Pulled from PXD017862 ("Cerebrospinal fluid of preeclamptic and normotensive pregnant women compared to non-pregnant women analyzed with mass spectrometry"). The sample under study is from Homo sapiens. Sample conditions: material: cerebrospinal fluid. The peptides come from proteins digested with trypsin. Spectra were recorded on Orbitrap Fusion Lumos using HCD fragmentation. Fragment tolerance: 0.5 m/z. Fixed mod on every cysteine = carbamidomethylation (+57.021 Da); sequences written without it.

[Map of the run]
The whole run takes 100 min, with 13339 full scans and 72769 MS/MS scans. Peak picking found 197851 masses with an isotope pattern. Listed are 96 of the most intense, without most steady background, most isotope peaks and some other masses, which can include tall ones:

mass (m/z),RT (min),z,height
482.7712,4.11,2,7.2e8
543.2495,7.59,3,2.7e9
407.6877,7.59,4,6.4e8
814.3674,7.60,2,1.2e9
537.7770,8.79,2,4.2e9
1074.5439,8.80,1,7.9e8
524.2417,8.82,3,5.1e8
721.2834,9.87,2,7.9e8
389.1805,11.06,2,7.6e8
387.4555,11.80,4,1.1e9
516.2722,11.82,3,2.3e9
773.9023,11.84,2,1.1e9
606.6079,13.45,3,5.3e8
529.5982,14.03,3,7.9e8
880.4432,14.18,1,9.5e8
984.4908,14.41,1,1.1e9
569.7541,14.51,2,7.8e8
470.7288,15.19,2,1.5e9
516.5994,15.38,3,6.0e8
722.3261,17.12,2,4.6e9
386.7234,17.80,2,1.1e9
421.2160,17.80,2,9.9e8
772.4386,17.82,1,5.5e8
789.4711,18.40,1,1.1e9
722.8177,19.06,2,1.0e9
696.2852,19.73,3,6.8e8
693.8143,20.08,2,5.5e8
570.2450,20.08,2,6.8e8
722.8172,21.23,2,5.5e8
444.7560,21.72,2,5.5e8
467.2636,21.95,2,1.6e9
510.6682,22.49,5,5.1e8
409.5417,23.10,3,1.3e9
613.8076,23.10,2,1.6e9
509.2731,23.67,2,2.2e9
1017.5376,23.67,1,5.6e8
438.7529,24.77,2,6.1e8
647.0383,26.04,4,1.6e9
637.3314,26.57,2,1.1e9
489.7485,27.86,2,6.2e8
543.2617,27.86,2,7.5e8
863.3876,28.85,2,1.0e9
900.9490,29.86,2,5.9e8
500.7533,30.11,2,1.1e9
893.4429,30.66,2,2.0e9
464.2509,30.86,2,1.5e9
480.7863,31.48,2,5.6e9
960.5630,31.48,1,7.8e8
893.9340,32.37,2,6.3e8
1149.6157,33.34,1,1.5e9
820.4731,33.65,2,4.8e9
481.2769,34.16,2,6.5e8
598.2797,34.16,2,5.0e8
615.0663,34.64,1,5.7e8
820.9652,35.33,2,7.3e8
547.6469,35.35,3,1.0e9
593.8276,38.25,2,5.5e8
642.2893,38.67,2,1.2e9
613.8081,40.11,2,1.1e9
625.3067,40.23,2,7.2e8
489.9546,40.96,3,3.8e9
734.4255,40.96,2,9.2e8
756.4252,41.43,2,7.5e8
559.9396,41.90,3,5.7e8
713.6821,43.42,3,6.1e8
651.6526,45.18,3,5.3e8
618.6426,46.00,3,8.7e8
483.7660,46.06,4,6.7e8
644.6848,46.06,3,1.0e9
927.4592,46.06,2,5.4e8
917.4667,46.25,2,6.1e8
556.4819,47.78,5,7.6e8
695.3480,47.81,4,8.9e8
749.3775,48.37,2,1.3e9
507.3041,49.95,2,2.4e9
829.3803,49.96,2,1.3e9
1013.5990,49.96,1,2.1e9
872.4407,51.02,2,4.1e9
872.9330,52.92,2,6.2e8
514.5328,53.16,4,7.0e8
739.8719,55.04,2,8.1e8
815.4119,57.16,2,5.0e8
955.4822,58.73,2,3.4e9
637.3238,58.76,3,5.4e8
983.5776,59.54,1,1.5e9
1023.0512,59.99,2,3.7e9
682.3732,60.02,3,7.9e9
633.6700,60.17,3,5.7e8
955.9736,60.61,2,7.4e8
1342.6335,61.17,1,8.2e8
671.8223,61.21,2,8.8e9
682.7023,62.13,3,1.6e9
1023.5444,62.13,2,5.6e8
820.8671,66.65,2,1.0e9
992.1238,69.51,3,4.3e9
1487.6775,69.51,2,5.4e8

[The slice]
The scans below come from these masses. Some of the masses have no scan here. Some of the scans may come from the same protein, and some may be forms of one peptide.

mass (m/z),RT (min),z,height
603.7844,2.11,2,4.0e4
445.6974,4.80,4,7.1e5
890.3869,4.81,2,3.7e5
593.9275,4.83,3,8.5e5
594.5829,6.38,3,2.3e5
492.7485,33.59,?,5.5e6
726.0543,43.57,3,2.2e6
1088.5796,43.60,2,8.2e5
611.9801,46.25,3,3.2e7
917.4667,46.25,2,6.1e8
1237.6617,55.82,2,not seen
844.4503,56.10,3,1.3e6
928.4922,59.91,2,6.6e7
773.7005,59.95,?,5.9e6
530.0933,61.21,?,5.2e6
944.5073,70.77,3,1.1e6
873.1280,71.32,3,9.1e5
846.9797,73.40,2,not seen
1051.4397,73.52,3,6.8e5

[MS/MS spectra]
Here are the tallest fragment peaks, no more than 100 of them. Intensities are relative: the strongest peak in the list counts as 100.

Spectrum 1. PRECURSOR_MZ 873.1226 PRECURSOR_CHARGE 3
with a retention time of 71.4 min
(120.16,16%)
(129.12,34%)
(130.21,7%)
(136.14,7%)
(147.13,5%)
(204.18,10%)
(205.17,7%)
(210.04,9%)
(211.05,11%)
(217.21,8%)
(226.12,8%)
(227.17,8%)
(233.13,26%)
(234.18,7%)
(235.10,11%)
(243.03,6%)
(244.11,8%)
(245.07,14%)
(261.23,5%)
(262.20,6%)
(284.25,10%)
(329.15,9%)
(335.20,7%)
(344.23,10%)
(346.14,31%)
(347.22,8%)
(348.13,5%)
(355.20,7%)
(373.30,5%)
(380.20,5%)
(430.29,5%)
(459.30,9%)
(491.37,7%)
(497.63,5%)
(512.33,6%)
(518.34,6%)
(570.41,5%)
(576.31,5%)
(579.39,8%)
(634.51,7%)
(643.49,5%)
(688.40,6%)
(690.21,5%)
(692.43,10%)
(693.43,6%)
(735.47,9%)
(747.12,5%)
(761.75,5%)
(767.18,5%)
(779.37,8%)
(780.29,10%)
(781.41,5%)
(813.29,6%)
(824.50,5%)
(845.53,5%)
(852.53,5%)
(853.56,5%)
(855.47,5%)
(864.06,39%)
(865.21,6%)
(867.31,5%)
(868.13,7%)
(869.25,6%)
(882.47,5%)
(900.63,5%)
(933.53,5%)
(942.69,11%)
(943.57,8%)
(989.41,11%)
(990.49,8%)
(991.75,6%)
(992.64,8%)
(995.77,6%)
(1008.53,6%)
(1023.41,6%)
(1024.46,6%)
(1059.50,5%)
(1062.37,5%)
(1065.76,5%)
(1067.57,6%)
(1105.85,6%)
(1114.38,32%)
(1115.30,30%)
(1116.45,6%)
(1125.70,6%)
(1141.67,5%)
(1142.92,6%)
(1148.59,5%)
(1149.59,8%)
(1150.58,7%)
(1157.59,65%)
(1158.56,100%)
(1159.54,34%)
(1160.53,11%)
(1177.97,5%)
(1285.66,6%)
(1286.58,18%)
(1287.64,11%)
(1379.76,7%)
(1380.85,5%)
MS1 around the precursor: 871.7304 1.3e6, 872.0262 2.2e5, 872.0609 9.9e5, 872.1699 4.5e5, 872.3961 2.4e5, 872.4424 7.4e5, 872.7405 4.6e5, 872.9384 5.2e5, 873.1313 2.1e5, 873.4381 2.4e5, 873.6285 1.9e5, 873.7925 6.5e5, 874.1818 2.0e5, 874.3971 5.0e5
Peptide matches: {"FNKPFVFLMIEQ[Deamidated]NTKSPLFMGK": "unlikely, 30%", "FNKPFVFLMIEQN[Deamidated]TKSPLFMGK": "unlikely, 25%"}
Too few site-determining ions to place the modification firmly.
Assignments (top candidate): 147.13: y1, 204.18: y2, 335.20: y3, 692.43: y6, 779.37: y7, 1008.53: y9, 992.64: y17++, 1114.38: y19++, 262.20: b2, 634.51: b5, 129.12: y1-H2O, 245.07: b2-NH3, 459.30: a4, 120.16: imm(F)

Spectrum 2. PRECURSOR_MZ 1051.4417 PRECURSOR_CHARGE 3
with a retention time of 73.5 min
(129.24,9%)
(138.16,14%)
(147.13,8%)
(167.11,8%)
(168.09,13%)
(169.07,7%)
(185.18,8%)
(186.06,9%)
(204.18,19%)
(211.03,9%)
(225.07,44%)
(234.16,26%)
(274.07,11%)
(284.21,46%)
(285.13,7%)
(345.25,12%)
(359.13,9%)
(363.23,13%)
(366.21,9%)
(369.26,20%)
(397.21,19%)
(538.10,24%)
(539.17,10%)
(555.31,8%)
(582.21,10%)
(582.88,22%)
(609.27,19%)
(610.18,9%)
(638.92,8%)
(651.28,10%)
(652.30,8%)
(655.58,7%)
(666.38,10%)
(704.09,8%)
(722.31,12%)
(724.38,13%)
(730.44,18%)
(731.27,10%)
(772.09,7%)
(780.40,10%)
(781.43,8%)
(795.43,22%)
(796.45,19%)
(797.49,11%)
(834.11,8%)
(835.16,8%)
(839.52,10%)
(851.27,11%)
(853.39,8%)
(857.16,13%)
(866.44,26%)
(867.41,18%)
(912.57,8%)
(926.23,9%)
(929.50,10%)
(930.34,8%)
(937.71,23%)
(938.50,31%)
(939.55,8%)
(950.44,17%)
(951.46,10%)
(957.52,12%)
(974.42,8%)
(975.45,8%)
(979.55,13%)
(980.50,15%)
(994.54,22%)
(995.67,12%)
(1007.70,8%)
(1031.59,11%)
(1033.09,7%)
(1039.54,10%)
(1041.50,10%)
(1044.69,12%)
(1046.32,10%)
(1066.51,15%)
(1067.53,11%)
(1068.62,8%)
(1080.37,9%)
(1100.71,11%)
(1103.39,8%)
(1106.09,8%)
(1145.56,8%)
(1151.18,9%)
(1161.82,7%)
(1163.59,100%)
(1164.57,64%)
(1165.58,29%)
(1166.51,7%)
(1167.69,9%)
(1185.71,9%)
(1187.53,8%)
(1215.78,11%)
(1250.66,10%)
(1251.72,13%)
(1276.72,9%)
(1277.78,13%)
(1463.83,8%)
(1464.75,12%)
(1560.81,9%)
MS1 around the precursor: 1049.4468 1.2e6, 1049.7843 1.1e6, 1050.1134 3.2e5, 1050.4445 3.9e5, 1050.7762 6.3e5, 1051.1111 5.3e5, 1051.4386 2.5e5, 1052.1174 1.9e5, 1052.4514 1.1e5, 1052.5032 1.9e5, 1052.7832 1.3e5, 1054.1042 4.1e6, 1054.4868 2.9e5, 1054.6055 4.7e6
Peptide matches: unassigned

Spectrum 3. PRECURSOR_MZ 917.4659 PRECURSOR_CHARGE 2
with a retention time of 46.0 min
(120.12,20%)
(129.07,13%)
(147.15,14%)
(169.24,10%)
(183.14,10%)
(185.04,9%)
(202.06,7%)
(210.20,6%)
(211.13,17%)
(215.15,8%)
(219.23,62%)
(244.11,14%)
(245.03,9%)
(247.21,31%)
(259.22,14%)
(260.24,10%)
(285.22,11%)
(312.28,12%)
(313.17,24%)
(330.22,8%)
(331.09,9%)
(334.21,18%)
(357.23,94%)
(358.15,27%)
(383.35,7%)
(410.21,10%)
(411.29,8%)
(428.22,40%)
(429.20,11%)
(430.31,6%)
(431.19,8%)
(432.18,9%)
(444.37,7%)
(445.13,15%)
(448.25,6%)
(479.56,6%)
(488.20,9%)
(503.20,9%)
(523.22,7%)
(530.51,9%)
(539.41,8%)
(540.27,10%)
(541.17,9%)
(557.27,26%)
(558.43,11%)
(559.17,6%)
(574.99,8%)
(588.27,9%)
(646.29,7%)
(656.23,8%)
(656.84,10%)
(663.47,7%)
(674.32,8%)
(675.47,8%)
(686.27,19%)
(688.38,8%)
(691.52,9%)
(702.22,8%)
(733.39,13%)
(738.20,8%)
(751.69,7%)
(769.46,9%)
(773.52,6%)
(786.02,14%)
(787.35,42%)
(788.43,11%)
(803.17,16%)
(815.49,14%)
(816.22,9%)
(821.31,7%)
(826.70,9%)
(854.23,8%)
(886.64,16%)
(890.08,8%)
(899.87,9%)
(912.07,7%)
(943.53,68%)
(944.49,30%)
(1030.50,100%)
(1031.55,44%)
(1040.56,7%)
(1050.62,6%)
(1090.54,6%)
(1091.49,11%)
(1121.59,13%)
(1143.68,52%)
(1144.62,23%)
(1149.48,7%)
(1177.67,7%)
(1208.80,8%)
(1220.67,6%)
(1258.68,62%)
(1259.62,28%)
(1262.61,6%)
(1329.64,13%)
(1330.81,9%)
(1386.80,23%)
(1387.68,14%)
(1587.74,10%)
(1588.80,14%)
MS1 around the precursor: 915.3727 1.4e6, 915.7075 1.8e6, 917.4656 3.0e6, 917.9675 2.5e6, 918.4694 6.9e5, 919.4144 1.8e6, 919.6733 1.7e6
Peptide matches: {"VFSNGADLSGVTEEAPLK": "confident, 99%"}
Assignments: 147.15: y1, 357.23: y3, 428.22: y4, 557.27: y5, 686.27: y6, 787.35: y7, 886.64: y8, 943.53: y9, 1030.50: y10, 1143.68: y11, 1258.68: y12, 1329.64: y13, 1386.80: y14, 1587.74: y16, 247.21: b2, 334.21: b3, 448.25: b4, 691.52: b7, 129.07: y1-H2O, 410.21: y4-H2O, 539.41: y5-H2O, 540.27: y5-NH3, 769.46: y7-H2O, 431.19: b4-NH3, 488.20: b5-NH3, 559.17: b6-NH3, 674.32: b7-NH3, 219.23: a2, 663.47: a7, 120.12: imm(F), 358.15: y3 isotope, 429.20: y4 isotope, 788.43: y7 isotope, 944.49: y9 isotope, 1031.55: y10 isotope, 1144.62: y11 isotope, 1330.81: y13 isotope, 1387.68: y14 isotope

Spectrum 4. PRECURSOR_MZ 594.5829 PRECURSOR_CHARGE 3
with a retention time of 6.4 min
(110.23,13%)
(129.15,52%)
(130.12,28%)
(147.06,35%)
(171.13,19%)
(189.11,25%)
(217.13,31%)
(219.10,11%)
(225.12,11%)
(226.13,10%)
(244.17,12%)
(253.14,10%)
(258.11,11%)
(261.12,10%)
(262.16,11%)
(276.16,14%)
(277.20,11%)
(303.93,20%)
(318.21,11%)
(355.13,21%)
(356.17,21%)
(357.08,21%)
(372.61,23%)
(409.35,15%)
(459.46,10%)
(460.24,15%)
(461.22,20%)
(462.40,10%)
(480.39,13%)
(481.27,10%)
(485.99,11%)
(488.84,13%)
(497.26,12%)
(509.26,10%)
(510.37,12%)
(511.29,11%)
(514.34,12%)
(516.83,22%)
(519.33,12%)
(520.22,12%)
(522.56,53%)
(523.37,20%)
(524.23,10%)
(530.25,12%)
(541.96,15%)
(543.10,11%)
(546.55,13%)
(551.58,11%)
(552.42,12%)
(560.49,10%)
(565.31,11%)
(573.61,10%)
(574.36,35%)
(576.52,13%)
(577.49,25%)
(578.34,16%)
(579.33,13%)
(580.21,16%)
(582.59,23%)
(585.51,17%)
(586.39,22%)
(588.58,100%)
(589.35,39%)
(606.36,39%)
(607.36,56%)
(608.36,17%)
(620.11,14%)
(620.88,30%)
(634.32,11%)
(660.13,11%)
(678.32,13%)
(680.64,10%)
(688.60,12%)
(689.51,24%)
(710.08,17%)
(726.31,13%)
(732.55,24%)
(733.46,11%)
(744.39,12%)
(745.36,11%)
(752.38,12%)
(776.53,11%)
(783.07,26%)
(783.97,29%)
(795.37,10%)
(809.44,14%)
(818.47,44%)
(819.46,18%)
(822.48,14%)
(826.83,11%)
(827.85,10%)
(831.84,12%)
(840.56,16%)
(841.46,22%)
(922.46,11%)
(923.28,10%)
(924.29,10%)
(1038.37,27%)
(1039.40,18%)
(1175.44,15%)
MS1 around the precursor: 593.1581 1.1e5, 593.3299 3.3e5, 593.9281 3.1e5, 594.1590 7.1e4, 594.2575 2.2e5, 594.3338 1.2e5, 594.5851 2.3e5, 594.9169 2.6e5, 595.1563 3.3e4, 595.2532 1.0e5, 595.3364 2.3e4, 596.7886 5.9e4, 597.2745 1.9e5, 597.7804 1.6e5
Peptide matches: {"TDTSHHDQ[Deamidated]DHPTFN[Deamidated]K": "likely, 80%"}
Assignments: 147.06: y1, 262.16: y2, 409.35: y3, 510.37: y4, 607.36: y5, 744.39: y6, 552.42: y9++, 620.88: y10++, 689.51: y11++, 522.56: y13+++, 217.13: b2, 318.21: b3, 1038.37: b9, 1175.44: b10, 818.47: b14++, 129.15: y1-H2O, 244.17: y2-H2O, 189.11: a2, 110.23: imm(H), 608.36: y5 isotope, 1039.40: b9 isotope

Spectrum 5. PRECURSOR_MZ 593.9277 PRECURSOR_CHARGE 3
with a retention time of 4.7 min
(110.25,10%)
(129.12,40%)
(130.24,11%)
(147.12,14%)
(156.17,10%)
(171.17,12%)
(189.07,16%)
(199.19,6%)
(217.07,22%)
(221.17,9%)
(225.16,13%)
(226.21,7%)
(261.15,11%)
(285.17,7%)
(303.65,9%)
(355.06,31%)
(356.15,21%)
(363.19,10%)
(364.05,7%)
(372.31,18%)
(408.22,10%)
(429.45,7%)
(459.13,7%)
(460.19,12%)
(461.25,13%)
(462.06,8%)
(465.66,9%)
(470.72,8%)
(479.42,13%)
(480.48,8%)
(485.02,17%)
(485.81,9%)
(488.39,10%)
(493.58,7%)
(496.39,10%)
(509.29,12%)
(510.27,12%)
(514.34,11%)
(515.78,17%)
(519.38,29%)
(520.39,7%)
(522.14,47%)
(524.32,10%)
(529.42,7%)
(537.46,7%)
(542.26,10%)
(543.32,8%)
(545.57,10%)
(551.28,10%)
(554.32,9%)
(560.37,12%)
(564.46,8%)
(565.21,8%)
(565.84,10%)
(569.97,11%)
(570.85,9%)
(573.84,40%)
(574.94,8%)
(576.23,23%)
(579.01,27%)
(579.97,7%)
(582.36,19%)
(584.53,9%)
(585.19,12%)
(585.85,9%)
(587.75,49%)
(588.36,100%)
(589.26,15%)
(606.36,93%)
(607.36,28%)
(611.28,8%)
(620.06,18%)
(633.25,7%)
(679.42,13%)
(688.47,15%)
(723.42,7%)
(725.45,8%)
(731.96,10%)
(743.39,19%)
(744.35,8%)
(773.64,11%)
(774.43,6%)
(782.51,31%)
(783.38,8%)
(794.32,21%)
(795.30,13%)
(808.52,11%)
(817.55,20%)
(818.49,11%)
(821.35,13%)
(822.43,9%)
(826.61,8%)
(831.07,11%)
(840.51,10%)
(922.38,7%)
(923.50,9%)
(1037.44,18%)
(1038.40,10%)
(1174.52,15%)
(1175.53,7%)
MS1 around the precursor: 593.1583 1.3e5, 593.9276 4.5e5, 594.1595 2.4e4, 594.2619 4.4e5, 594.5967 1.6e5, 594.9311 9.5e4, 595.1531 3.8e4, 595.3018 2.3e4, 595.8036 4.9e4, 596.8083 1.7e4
Peptide matches: {"TDTSHHDQDHPTFNK": "confident, 99%"}
Assignments: 147.12: y1, 261.15: y2, 408.22: y3, 509.29: y4, 606.36: y5, 303.65: y5++, 743.39: y6, 372.31: y6++, 551.28: y9++, 620.06: y10++, 688.47: y11++, 731.96: y12++, 782.51: y13++, 522.14: y13+++, 217.07: b2, 542.26: b5, 794.32: b7, 922.38: b8, 1037.44: b9, 519.38: b9++, 1174.52: b10, 587.75: b10++, 817.55: b14++, 129.12: y1-H2O, 199.19: b2-H2O, 808.52: b14-H2O++, 189.07: a2, 679.42: b6 or y11-H2O++, 607.36: y5 isotope, 744.35: y6 isotope, 795.30: b7 isotope, 1038.40: b9 isotope, 1175.53: b10 isotope

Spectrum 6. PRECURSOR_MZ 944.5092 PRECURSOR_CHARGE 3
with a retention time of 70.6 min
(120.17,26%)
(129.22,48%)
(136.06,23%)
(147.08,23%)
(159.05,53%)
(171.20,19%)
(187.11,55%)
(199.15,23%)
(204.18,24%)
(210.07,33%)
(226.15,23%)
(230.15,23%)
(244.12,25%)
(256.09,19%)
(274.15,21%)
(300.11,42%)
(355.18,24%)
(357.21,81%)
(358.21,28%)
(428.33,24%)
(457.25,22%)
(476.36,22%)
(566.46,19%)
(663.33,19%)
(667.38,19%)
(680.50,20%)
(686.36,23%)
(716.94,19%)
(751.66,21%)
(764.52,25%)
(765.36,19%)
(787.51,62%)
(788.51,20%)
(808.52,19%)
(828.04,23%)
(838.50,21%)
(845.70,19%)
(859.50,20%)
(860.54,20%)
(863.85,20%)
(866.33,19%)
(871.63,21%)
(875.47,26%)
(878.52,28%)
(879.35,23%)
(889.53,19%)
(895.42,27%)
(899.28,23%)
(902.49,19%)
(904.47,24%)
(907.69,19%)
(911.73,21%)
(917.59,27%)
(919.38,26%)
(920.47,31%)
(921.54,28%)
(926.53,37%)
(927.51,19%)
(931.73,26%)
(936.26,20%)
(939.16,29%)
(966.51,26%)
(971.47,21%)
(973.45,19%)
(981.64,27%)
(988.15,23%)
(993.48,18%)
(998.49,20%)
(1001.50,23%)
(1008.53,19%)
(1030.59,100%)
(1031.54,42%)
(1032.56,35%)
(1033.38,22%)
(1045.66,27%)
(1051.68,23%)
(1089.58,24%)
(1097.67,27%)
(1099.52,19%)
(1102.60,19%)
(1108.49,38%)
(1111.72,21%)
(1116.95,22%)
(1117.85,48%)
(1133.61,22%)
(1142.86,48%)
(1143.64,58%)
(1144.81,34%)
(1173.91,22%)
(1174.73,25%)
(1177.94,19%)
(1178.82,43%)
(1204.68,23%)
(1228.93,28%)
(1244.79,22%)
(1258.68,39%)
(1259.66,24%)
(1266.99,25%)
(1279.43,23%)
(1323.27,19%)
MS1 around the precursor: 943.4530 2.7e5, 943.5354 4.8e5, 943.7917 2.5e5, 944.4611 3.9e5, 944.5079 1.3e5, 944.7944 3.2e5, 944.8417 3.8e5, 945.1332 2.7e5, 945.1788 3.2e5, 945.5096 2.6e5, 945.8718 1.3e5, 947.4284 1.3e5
Peptide matches: {"SVLGQ[Deamidated]LGITKVFSNGADLSGVTEEAPLK": "possible, 40%", "SVLGQLGITKVFSN[Deamidated]GADLSGVTEEAPLK": "unlikely, 30%"}
Too few site-determining ions to place the modification firmly.
Assignments (top candidate): 147.08: y1, 428.33: y4, 686.36: y6, 1030.59: y10, 1143.64: y11, 1258.68: y12, 917.59: y18++, 1173.91: y23++, 1266.99: y25++, 1323.27: y26++, 187.11: b2, 300.11: b3, 1097.67: b11, 1244.79: b12, 973.45: b20++, 926.53: y9-NH3, 159.05: a2, 357.21: b4 or y3, 787.51: y7 or b16++, 981.64: y19++ or b10-NH3, 120.17: imm(F), 927.51: y9-NH3 isotope, 1031.54: y10 isotope, 1144.81: y11 isotope, 1259.66: y12 isotope

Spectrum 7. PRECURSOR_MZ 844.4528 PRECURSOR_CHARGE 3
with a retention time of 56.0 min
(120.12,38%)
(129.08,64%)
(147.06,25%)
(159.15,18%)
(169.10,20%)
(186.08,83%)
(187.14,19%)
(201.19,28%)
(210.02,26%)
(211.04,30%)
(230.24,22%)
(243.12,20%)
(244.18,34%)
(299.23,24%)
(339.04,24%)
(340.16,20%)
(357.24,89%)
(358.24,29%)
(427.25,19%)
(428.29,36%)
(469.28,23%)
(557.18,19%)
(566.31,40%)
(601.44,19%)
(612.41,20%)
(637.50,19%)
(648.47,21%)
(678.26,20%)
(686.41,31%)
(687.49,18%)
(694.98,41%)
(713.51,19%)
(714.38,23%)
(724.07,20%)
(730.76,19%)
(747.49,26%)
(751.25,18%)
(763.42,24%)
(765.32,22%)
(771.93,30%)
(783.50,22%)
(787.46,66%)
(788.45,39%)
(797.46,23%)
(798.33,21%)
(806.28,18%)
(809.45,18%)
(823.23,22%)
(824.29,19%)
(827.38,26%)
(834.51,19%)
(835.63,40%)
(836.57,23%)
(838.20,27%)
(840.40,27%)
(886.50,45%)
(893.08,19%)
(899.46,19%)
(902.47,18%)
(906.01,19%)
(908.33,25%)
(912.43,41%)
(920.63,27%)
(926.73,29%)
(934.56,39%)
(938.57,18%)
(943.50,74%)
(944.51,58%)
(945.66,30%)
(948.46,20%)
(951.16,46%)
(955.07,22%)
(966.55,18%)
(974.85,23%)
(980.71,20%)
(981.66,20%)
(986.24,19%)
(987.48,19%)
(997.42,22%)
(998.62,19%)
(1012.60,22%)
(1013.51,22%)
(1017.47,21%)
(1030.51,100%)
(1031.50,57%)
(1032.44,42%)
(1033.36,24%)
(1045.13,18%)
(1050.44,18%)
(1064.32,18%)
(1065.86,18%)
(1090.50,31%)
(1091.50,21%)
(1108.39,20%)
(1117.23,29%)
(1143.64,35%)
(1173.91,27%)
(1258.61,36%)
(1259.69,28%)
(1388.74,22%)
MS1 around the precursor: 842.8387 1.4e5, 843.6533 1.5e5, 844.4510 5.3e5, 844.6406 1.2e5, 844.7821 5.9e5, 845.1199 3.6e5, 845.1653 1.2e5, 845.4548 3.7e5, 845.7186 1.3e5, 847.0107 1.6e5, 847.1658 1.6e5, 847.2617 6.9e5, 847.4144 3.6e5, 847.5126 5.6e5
Compared with scan 3, this peptide measures about 697.42 Da heavier. Shared peaks include scan 3's y5, y6, y7, y8, y9, y10, y11 and y12. Shifted by that mass: that scan's b7 to 1388.74 (b14 here).
Peptide matches: {"GQLGITKVFSNGADLSGVTEEAPLK": "confident, 99%"}
Assignments: 147.06: y1, 357.24: y3, 428.29: y4, 557.18: y5, 686.41: y6, 787.46: y7, 886.50: y8, 943.50: y9, 1030.51: y10, 1143.64: y11, 1258.61: y12, 1117.23: y22++, 1173.91: y23++, 186.08: b2, 299.23: b3, 469.28: b5, 797.46: b8, 637.50: b13++, 1388.74: b14, 694.98: b14++, 129.08: y1-H2O, 243.12: y2-NH3, 751.25: b15++ or y15++, 1013.51: y10-NH3 or b10-H2O, 120.12: imm(F), 358.24: y3 isotope, 687.49: y6 isotope, 788.45: y7 isotope, 1259.69: y12 isotope

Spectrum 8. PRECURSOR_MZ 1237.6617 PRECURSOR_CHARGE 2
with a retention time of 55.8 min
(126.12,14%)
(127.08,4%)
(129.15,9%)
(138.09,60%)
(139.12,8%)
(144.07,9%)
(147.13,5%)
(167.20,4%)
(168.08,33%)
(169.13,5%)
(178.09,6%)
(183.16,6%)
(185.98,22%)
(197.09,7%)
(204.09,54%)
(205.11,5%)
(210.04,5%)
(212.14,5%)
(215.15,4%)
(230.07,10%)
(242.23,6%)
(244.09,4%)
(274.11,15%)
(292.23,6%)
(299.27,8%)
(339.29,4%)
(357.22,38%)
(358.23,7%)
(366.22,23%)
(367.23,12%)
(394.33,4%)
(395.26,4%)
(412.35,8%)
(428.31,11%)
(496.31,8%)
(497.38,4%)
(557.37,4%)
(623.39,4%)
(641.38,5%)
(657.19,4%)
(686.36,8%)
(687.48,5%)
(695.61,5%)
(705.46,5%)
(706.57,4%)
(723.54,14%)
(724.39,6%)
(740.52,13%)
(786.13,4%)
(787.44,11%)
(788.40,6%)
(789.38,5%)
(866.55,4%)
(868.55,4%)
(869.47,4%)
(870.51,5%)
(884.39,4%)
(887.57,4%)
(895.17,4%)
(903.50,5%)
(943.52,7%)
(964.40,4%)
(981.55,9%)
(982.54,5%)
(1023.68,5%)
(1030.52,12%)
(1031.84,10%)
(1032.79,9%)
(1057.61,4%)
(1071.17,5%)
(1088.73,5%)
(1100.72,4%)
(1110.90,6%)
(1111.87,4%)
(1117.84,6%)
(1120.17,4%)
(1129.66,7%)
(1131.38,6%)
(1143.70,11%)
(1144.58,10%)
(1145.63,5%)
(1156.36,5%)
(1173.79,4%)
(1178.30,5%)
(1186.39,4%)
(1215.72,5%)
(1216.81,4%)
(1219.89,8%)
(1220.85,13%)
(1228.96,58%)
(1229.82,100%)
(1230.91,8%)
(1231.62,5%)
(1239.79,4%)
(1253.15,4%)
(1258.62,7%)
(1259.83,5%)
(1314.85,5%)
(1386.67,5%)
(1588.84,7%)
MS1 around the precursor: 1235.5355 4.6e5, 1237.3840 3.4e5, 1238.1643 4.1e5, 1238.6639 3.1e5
Relative to scan 7, the neutral mass is about 57.03 Da lighter. The peaks in common include scan 7's y5, y6, y7, y9, y10, y11, y12 and y23++. Shifted by that mass: that scan's b5 to 412.35 (b4 here), b8 to 740.52 (b7 here).
Peptide matches: {"QLGITKVFSNGADLSGVTEEAPLK": "confident, 98%"}
Assignments: 147.13: y1, 357.22: y3, 428.31: y4, 557.37: y5, 686.36: y6, 787.44: y7, 943.52: y9, 1030.52: y10, 1143.70: y11, 1258.62: y12, 1386.67: y14, 981.55: y19++, 1173.79: y23++, 299.27: b3, 412.35: b4, 641.38: b6, 740.52: b7, 887.57: b8, 1145.63: b11, 1588.84: b16, 129.15: y1-H2O, 339.29: y3-H2O, 394.33: b4-H2O, 395.26: b4-NH3, 496.31: b5-NH3, 623.39: b6-H2O, 723.54: b7-NH3, 870.51: b8-NH3, 1228.96: precursor-H2O++, 358.23: y3 isotope, 724.39: b7-NH3 isotope, 788.40: y7 isotope

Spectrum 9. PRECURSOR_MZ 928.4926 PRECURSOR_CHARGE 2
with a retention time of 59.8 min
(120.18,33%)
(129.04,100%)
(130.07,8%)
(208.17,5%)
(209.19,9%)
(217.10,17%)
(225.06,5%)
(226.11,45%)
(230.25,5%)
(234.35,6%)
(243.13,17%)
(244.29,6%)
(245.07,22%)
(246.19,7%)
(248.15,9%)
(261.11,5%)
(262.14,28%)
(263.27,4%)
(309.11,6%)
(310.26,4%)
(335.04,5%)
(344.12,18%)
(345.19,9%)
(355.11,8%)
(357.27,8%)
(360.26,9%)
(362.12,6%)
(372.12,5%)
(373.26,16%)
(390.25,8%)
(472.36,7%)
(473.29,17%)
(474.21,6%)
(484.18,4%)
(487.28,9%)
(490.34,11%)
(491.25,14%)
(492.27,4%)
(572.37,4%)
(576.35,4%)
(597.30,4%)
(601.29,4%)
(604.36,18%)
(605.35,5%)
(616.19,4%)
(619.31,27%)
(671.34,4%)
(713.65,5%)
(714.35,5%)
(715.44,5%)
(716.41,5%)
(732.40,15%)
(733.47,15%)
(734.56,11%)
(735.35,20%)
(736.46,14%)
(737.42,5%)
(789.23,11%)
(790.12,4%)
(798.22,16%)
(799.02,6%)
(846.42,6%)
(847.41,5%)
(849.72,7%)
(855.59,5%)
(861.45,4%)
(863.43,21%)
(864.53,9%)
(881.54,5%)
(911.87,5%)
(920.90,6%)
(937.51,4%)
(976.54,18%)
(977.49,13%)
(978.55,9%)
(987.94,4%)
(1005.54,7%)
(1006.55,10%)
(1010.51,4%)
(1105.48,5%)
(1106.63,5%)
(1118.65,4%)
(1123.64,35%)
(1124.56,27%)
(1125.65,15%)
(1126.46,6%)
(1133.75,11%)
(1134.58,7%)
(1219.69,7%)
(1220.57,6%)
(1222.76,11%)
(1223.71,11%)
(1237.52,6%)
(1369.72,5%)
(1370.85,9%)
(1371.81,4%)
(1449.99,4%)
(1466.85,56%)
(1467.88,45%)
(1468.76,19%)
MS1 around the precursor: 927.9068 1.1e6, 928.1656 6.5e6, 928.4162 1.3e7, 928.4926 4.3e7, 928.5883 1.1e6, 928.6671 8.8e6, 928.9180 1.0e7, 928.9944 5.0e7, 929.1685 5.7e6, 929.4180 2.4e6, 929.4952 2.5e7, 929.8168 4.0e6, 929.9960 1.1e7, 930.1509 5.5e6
Peptide matches: {"FNKPFVFLMIEQNTK": "confident, 99%"}
Assignments: 248.15: y2, 490.34: y4, 619.31: y5, 732.40: y6, 863.43: y7, 976.54: y8, 1123.64: y9, 1222.76: y10, 1369.72: y11, 1466.85: y12, 798.22: y13++, 262.14: b2, 390.25: b3, 487.28: b4, 733.47: b6, 129.04: y1-H2O, 230.25: y2-H2O, 344.12: y3-H2O, 472.36: y4-H2O, 473.29: y4-NH3, 601.29: y5-H2O, 714.35: y6-H2O, 245.07: b2-NH3, 373.26: b3-NH3, 1219.69: b10-H2O, 474.21: y4-NH3 isotope, 864.53: y7 isotope, 977.49: y8 isotope, 1220.57: b10-H2O isotope, 1467.88: y12 isotope

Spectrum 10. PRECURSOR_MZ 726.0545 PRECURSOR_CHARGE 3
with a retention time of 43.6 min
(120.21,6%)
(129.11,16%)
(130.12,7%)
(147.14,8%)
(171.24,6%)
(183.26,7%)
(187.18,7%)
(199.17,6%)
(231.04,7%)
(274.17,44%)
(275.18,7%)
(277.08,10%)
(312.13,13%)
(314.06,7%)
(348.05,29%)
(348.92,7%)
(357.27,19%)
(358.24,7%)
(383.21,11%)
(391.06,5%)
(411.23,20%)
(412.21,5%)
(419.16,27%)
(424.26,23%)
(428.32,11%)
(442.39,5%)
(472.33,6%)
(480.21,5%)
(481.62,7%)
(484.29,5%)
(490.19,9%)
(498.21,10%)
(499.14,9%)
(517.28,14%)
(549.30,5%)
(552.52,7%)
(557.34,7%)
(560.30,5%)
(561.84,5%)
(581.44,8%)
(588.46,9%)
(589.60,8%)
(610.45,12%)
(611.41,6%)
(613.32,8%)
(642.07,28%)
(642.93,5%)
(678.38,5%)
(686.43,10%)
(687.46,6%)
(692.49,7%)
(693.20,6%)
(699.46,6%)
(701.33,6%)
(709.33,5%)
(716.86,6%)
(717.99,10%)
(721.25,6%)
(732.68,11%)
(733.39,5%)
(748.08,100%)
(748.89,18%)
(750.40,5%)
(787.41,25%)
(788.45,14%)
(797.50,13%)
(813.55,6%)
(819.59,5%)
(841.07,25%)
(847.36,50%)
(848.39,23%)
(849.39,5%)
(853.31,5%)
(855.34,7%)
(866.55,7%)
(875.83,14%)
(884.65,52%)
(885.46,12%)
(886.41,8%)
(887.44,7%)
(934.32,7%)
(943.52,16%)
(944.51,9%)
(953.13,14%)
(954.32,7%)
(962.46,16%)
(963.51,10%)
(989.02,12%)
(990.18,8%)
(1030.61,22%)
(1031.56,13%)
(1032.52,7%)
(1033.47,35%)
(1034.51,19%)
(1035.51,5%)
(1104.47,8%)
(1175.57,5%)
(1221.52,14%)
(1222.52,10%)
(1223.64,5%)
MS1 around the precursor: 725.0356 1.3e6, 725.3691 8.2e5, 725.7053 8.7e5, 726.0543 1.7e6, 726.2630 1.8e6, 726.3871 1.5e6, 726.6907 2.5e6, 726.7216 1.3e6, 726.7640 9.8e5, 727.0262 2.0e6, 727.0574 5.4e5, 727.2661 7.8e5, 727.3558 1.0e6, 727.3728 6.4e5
Relative to scan 8, this peptide measures about 298.17 Da lighter. The peaks in common include that scan's y1, y3, y4, y5, y6, y7, y9 and y10. Shifted by that mass: that scan's b7 to 442.39 (b4 here), b11 to 847.36 (b8 here).
Peptide matches: {"ITKVFSNGADLSGVTEEAPLK": "confident, 98%"}
Assignments: 147.14: y1, 357.27: y3, 428.32: y4, 557.34: y5, 686.43: y6, 787.41: y7, 943.52: y9, 472.33: y9++, 1030.61: y10, 442.39: b4, 847.36: b8, 1033.47: b10, 517.28: b10++, 129.11: y1-H2O, 411.23: y4-NH3, 187.18: a2, 424.26: b4-H2O or b8++, 120.21: imm(F), 412.21: y4-NH3 isotope, 687.46: y6 isotope, 788.45: y7 isotope, 848.39: b8 isotope, 944.51: y9 isotope, 1031.56: y10 isotope, 1034.51: b10 isotope

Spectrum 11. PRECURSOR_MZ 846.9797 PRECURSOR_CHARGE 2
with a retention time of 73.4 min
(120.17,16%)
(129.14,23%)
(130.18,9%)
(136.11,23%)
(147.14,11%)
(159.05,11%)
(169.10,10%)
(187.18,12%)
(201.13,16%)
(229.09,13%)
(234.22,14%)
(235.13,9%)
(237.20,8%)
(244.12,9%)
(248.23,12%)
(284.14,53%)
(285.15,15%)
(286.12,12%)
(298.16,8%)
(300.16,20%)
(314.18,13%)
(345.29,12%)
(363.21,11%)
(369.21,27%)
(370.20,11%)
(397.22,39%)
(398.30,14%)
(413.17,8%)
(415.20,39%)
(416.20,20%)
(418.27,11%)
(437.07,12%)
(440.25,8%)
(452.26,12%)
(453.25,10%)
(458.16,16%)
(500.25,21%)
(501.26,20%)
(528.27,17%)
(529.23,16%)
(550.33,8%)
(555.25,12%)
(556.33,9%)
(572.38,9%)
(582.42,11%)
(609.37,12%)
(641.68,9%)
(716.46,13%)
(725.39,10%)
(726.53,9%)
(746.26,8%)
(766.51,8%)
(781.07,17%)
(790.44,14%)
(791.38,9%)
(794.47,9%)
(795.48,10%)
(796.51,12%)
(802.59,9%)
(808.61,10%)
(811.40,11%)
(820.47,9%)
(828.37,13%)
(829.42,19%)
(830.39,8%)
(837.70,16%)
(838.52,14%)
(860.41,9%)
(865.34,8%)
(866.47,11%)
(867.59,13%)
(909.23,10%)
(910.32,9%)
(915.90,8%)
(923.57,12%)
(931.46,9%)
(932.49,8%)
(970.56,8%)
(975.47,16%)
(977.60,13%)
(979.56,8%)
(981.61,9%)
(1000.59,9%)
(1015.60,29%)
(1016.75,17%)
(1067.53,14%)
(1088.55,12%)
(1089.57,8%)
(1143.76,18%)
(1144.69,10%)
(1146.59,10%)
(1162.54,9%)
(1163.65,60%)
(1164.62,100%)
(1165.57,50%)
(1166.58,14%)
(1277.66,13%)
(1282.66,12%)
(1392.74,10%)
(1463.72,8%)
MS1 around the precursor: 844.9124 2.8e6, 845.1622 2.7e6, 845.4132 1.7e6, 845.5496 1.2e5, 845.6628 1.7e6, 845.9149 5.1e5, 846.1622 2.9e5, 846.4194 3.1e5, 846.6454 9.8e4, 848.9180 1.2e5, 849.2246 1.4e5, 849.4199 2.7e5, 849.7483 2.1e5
Peptide matches: {"GTYDLKSVLGQLGITK": "confident, 99%"}
Assignments: 147.14: y1, 248.23: y2, 418.27: y4, 716.46: y7, 829.42: y8, 415.20: y8++, 1015.60: y10, 1143.76: y11, 572.38: y11++, 159.05: b2, 437.07: b4, 550.33: b5, 977.60: b9, 1162.54: b11, 129.14: y1-H2O, 136.11: imm(Y), 830.39: y8 isotope, 1016.75: y10 isotope, 1144.69: y11 isotope

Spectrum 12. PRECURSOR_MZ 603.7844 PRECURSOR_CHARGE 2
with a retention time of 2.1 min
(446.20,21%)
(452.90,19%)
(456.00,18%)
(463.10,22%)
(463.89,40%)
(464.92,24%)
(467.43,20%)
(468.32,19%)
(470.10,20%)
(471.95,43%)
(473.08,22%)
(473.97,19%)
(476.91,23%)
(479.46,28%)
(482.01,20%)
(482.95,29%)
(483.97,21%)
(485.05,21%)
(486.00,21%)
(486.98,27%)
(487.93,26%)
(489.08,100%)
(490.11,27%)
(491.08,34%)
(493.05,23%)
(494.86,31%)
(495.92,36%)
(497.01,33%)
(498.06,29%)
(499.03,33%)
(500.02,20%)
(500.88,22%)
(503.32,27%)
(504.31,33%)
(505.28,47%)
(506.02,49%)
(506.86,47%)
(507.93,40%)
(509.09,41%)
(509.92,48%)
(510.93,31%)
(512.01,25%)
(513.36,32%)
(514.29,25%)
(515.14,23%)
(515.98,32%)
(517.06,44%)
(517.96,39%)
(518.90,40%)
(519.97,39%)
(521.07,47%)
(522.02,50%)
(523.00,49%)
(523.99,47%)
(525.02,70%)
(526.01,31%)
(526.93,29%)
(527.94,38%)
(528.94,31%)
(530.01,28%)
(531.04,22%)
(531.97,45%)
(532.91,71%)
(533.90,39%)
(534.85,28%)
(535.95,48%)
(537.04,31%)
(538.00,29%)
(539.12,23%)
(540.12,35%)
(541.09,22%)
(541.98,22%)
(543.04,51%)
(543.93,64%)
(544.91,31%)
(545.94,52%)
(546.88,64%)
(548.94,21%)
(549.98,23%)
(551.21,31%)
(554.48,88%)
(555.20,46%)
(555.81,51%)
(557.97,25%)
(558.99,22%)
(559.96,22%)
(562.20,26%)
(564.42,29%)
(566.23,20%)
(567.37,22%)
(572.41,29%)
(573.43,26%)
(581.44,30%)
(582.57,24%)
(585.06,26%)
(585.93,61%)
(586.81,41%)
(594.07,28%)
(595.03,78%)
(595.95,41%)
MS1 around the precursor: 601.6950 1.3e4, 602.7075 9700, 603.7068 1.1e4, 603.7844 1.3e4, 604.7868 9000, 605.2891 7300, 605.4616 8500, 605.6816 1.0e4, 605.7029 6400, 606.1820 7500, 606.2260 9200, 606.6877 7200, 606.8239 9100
Peptide matches: {"DDHEGQPRPR": "probable, 90%"}
Assignments: 595.03: precursor-H2O++

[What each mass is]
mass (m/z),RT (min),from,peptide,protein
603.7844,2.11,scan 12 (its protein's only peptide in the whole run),DDHEGQPRPR,NXPH3 (rests on one peptide)
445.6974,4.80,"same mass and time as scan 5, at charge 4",TDTSHHDQDHPTFNK,SERPINA1
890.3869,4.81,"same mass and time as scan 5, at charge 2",TDTSHHDQDHPTFNK,SERPINA1
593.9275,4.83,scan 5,TDTSHHDQDHPTFNK,SERPINA1
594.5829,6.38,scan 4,TDTSHHDQ[Deamidated]DHPTFN[Deamidated]K (uncertain),"SERPINA1, if the peptide is right"
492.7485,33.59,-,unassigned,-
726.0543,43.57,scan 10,ITKVFSNGADLSGVTEEAPLK,SERPINA1
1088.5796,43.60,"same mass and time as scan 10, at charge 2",ITKVFSNGADLSGVTEEAPLK,SERPINA1
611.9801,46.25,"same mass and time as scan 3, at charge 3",VFSNGADLSGVTEEAPLK,SERPINA1
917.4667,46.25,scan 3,VFSNGADLSGVTEEAPLK,SERPINA1
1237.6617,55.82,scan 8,QLGITKVFSNGADLSGVTEEAPLK,SERPINA1
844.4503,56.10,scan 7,GQLGITKVFSNGADLSGVTEEAPLK,SERPINA1
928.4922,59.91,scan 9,FNKPFVFLMIEQNTK,SERPINA1
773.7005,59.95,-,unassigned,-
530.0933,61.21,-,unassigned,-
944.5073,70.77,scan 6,SVLGQ[Deamidated]LGITKVFSNGADLSGVTEEAPLK (only a guess),"SERPINA1, if the peptide is right"
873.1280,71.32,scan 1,FNKPFVFLMIEQ[Deamidated]NTKSPLFMGK (only a guess),"SERPINA1, if the peptide is right"
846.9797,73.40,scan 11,GTYDLKSVLGQLGITK,SERPINA1
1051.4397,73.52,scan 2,unassigned,-

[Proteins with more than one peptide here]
- Scans 3, 5, 7, 8, 9, 10 and 11: 7 peptides of Alpha-1-antitrypsin (SERPINA1, P01009). These scans cover residues 35-49, 319-352 and 390-404 of its 418 residues. Scans 1, 4 and 6 may belong here too.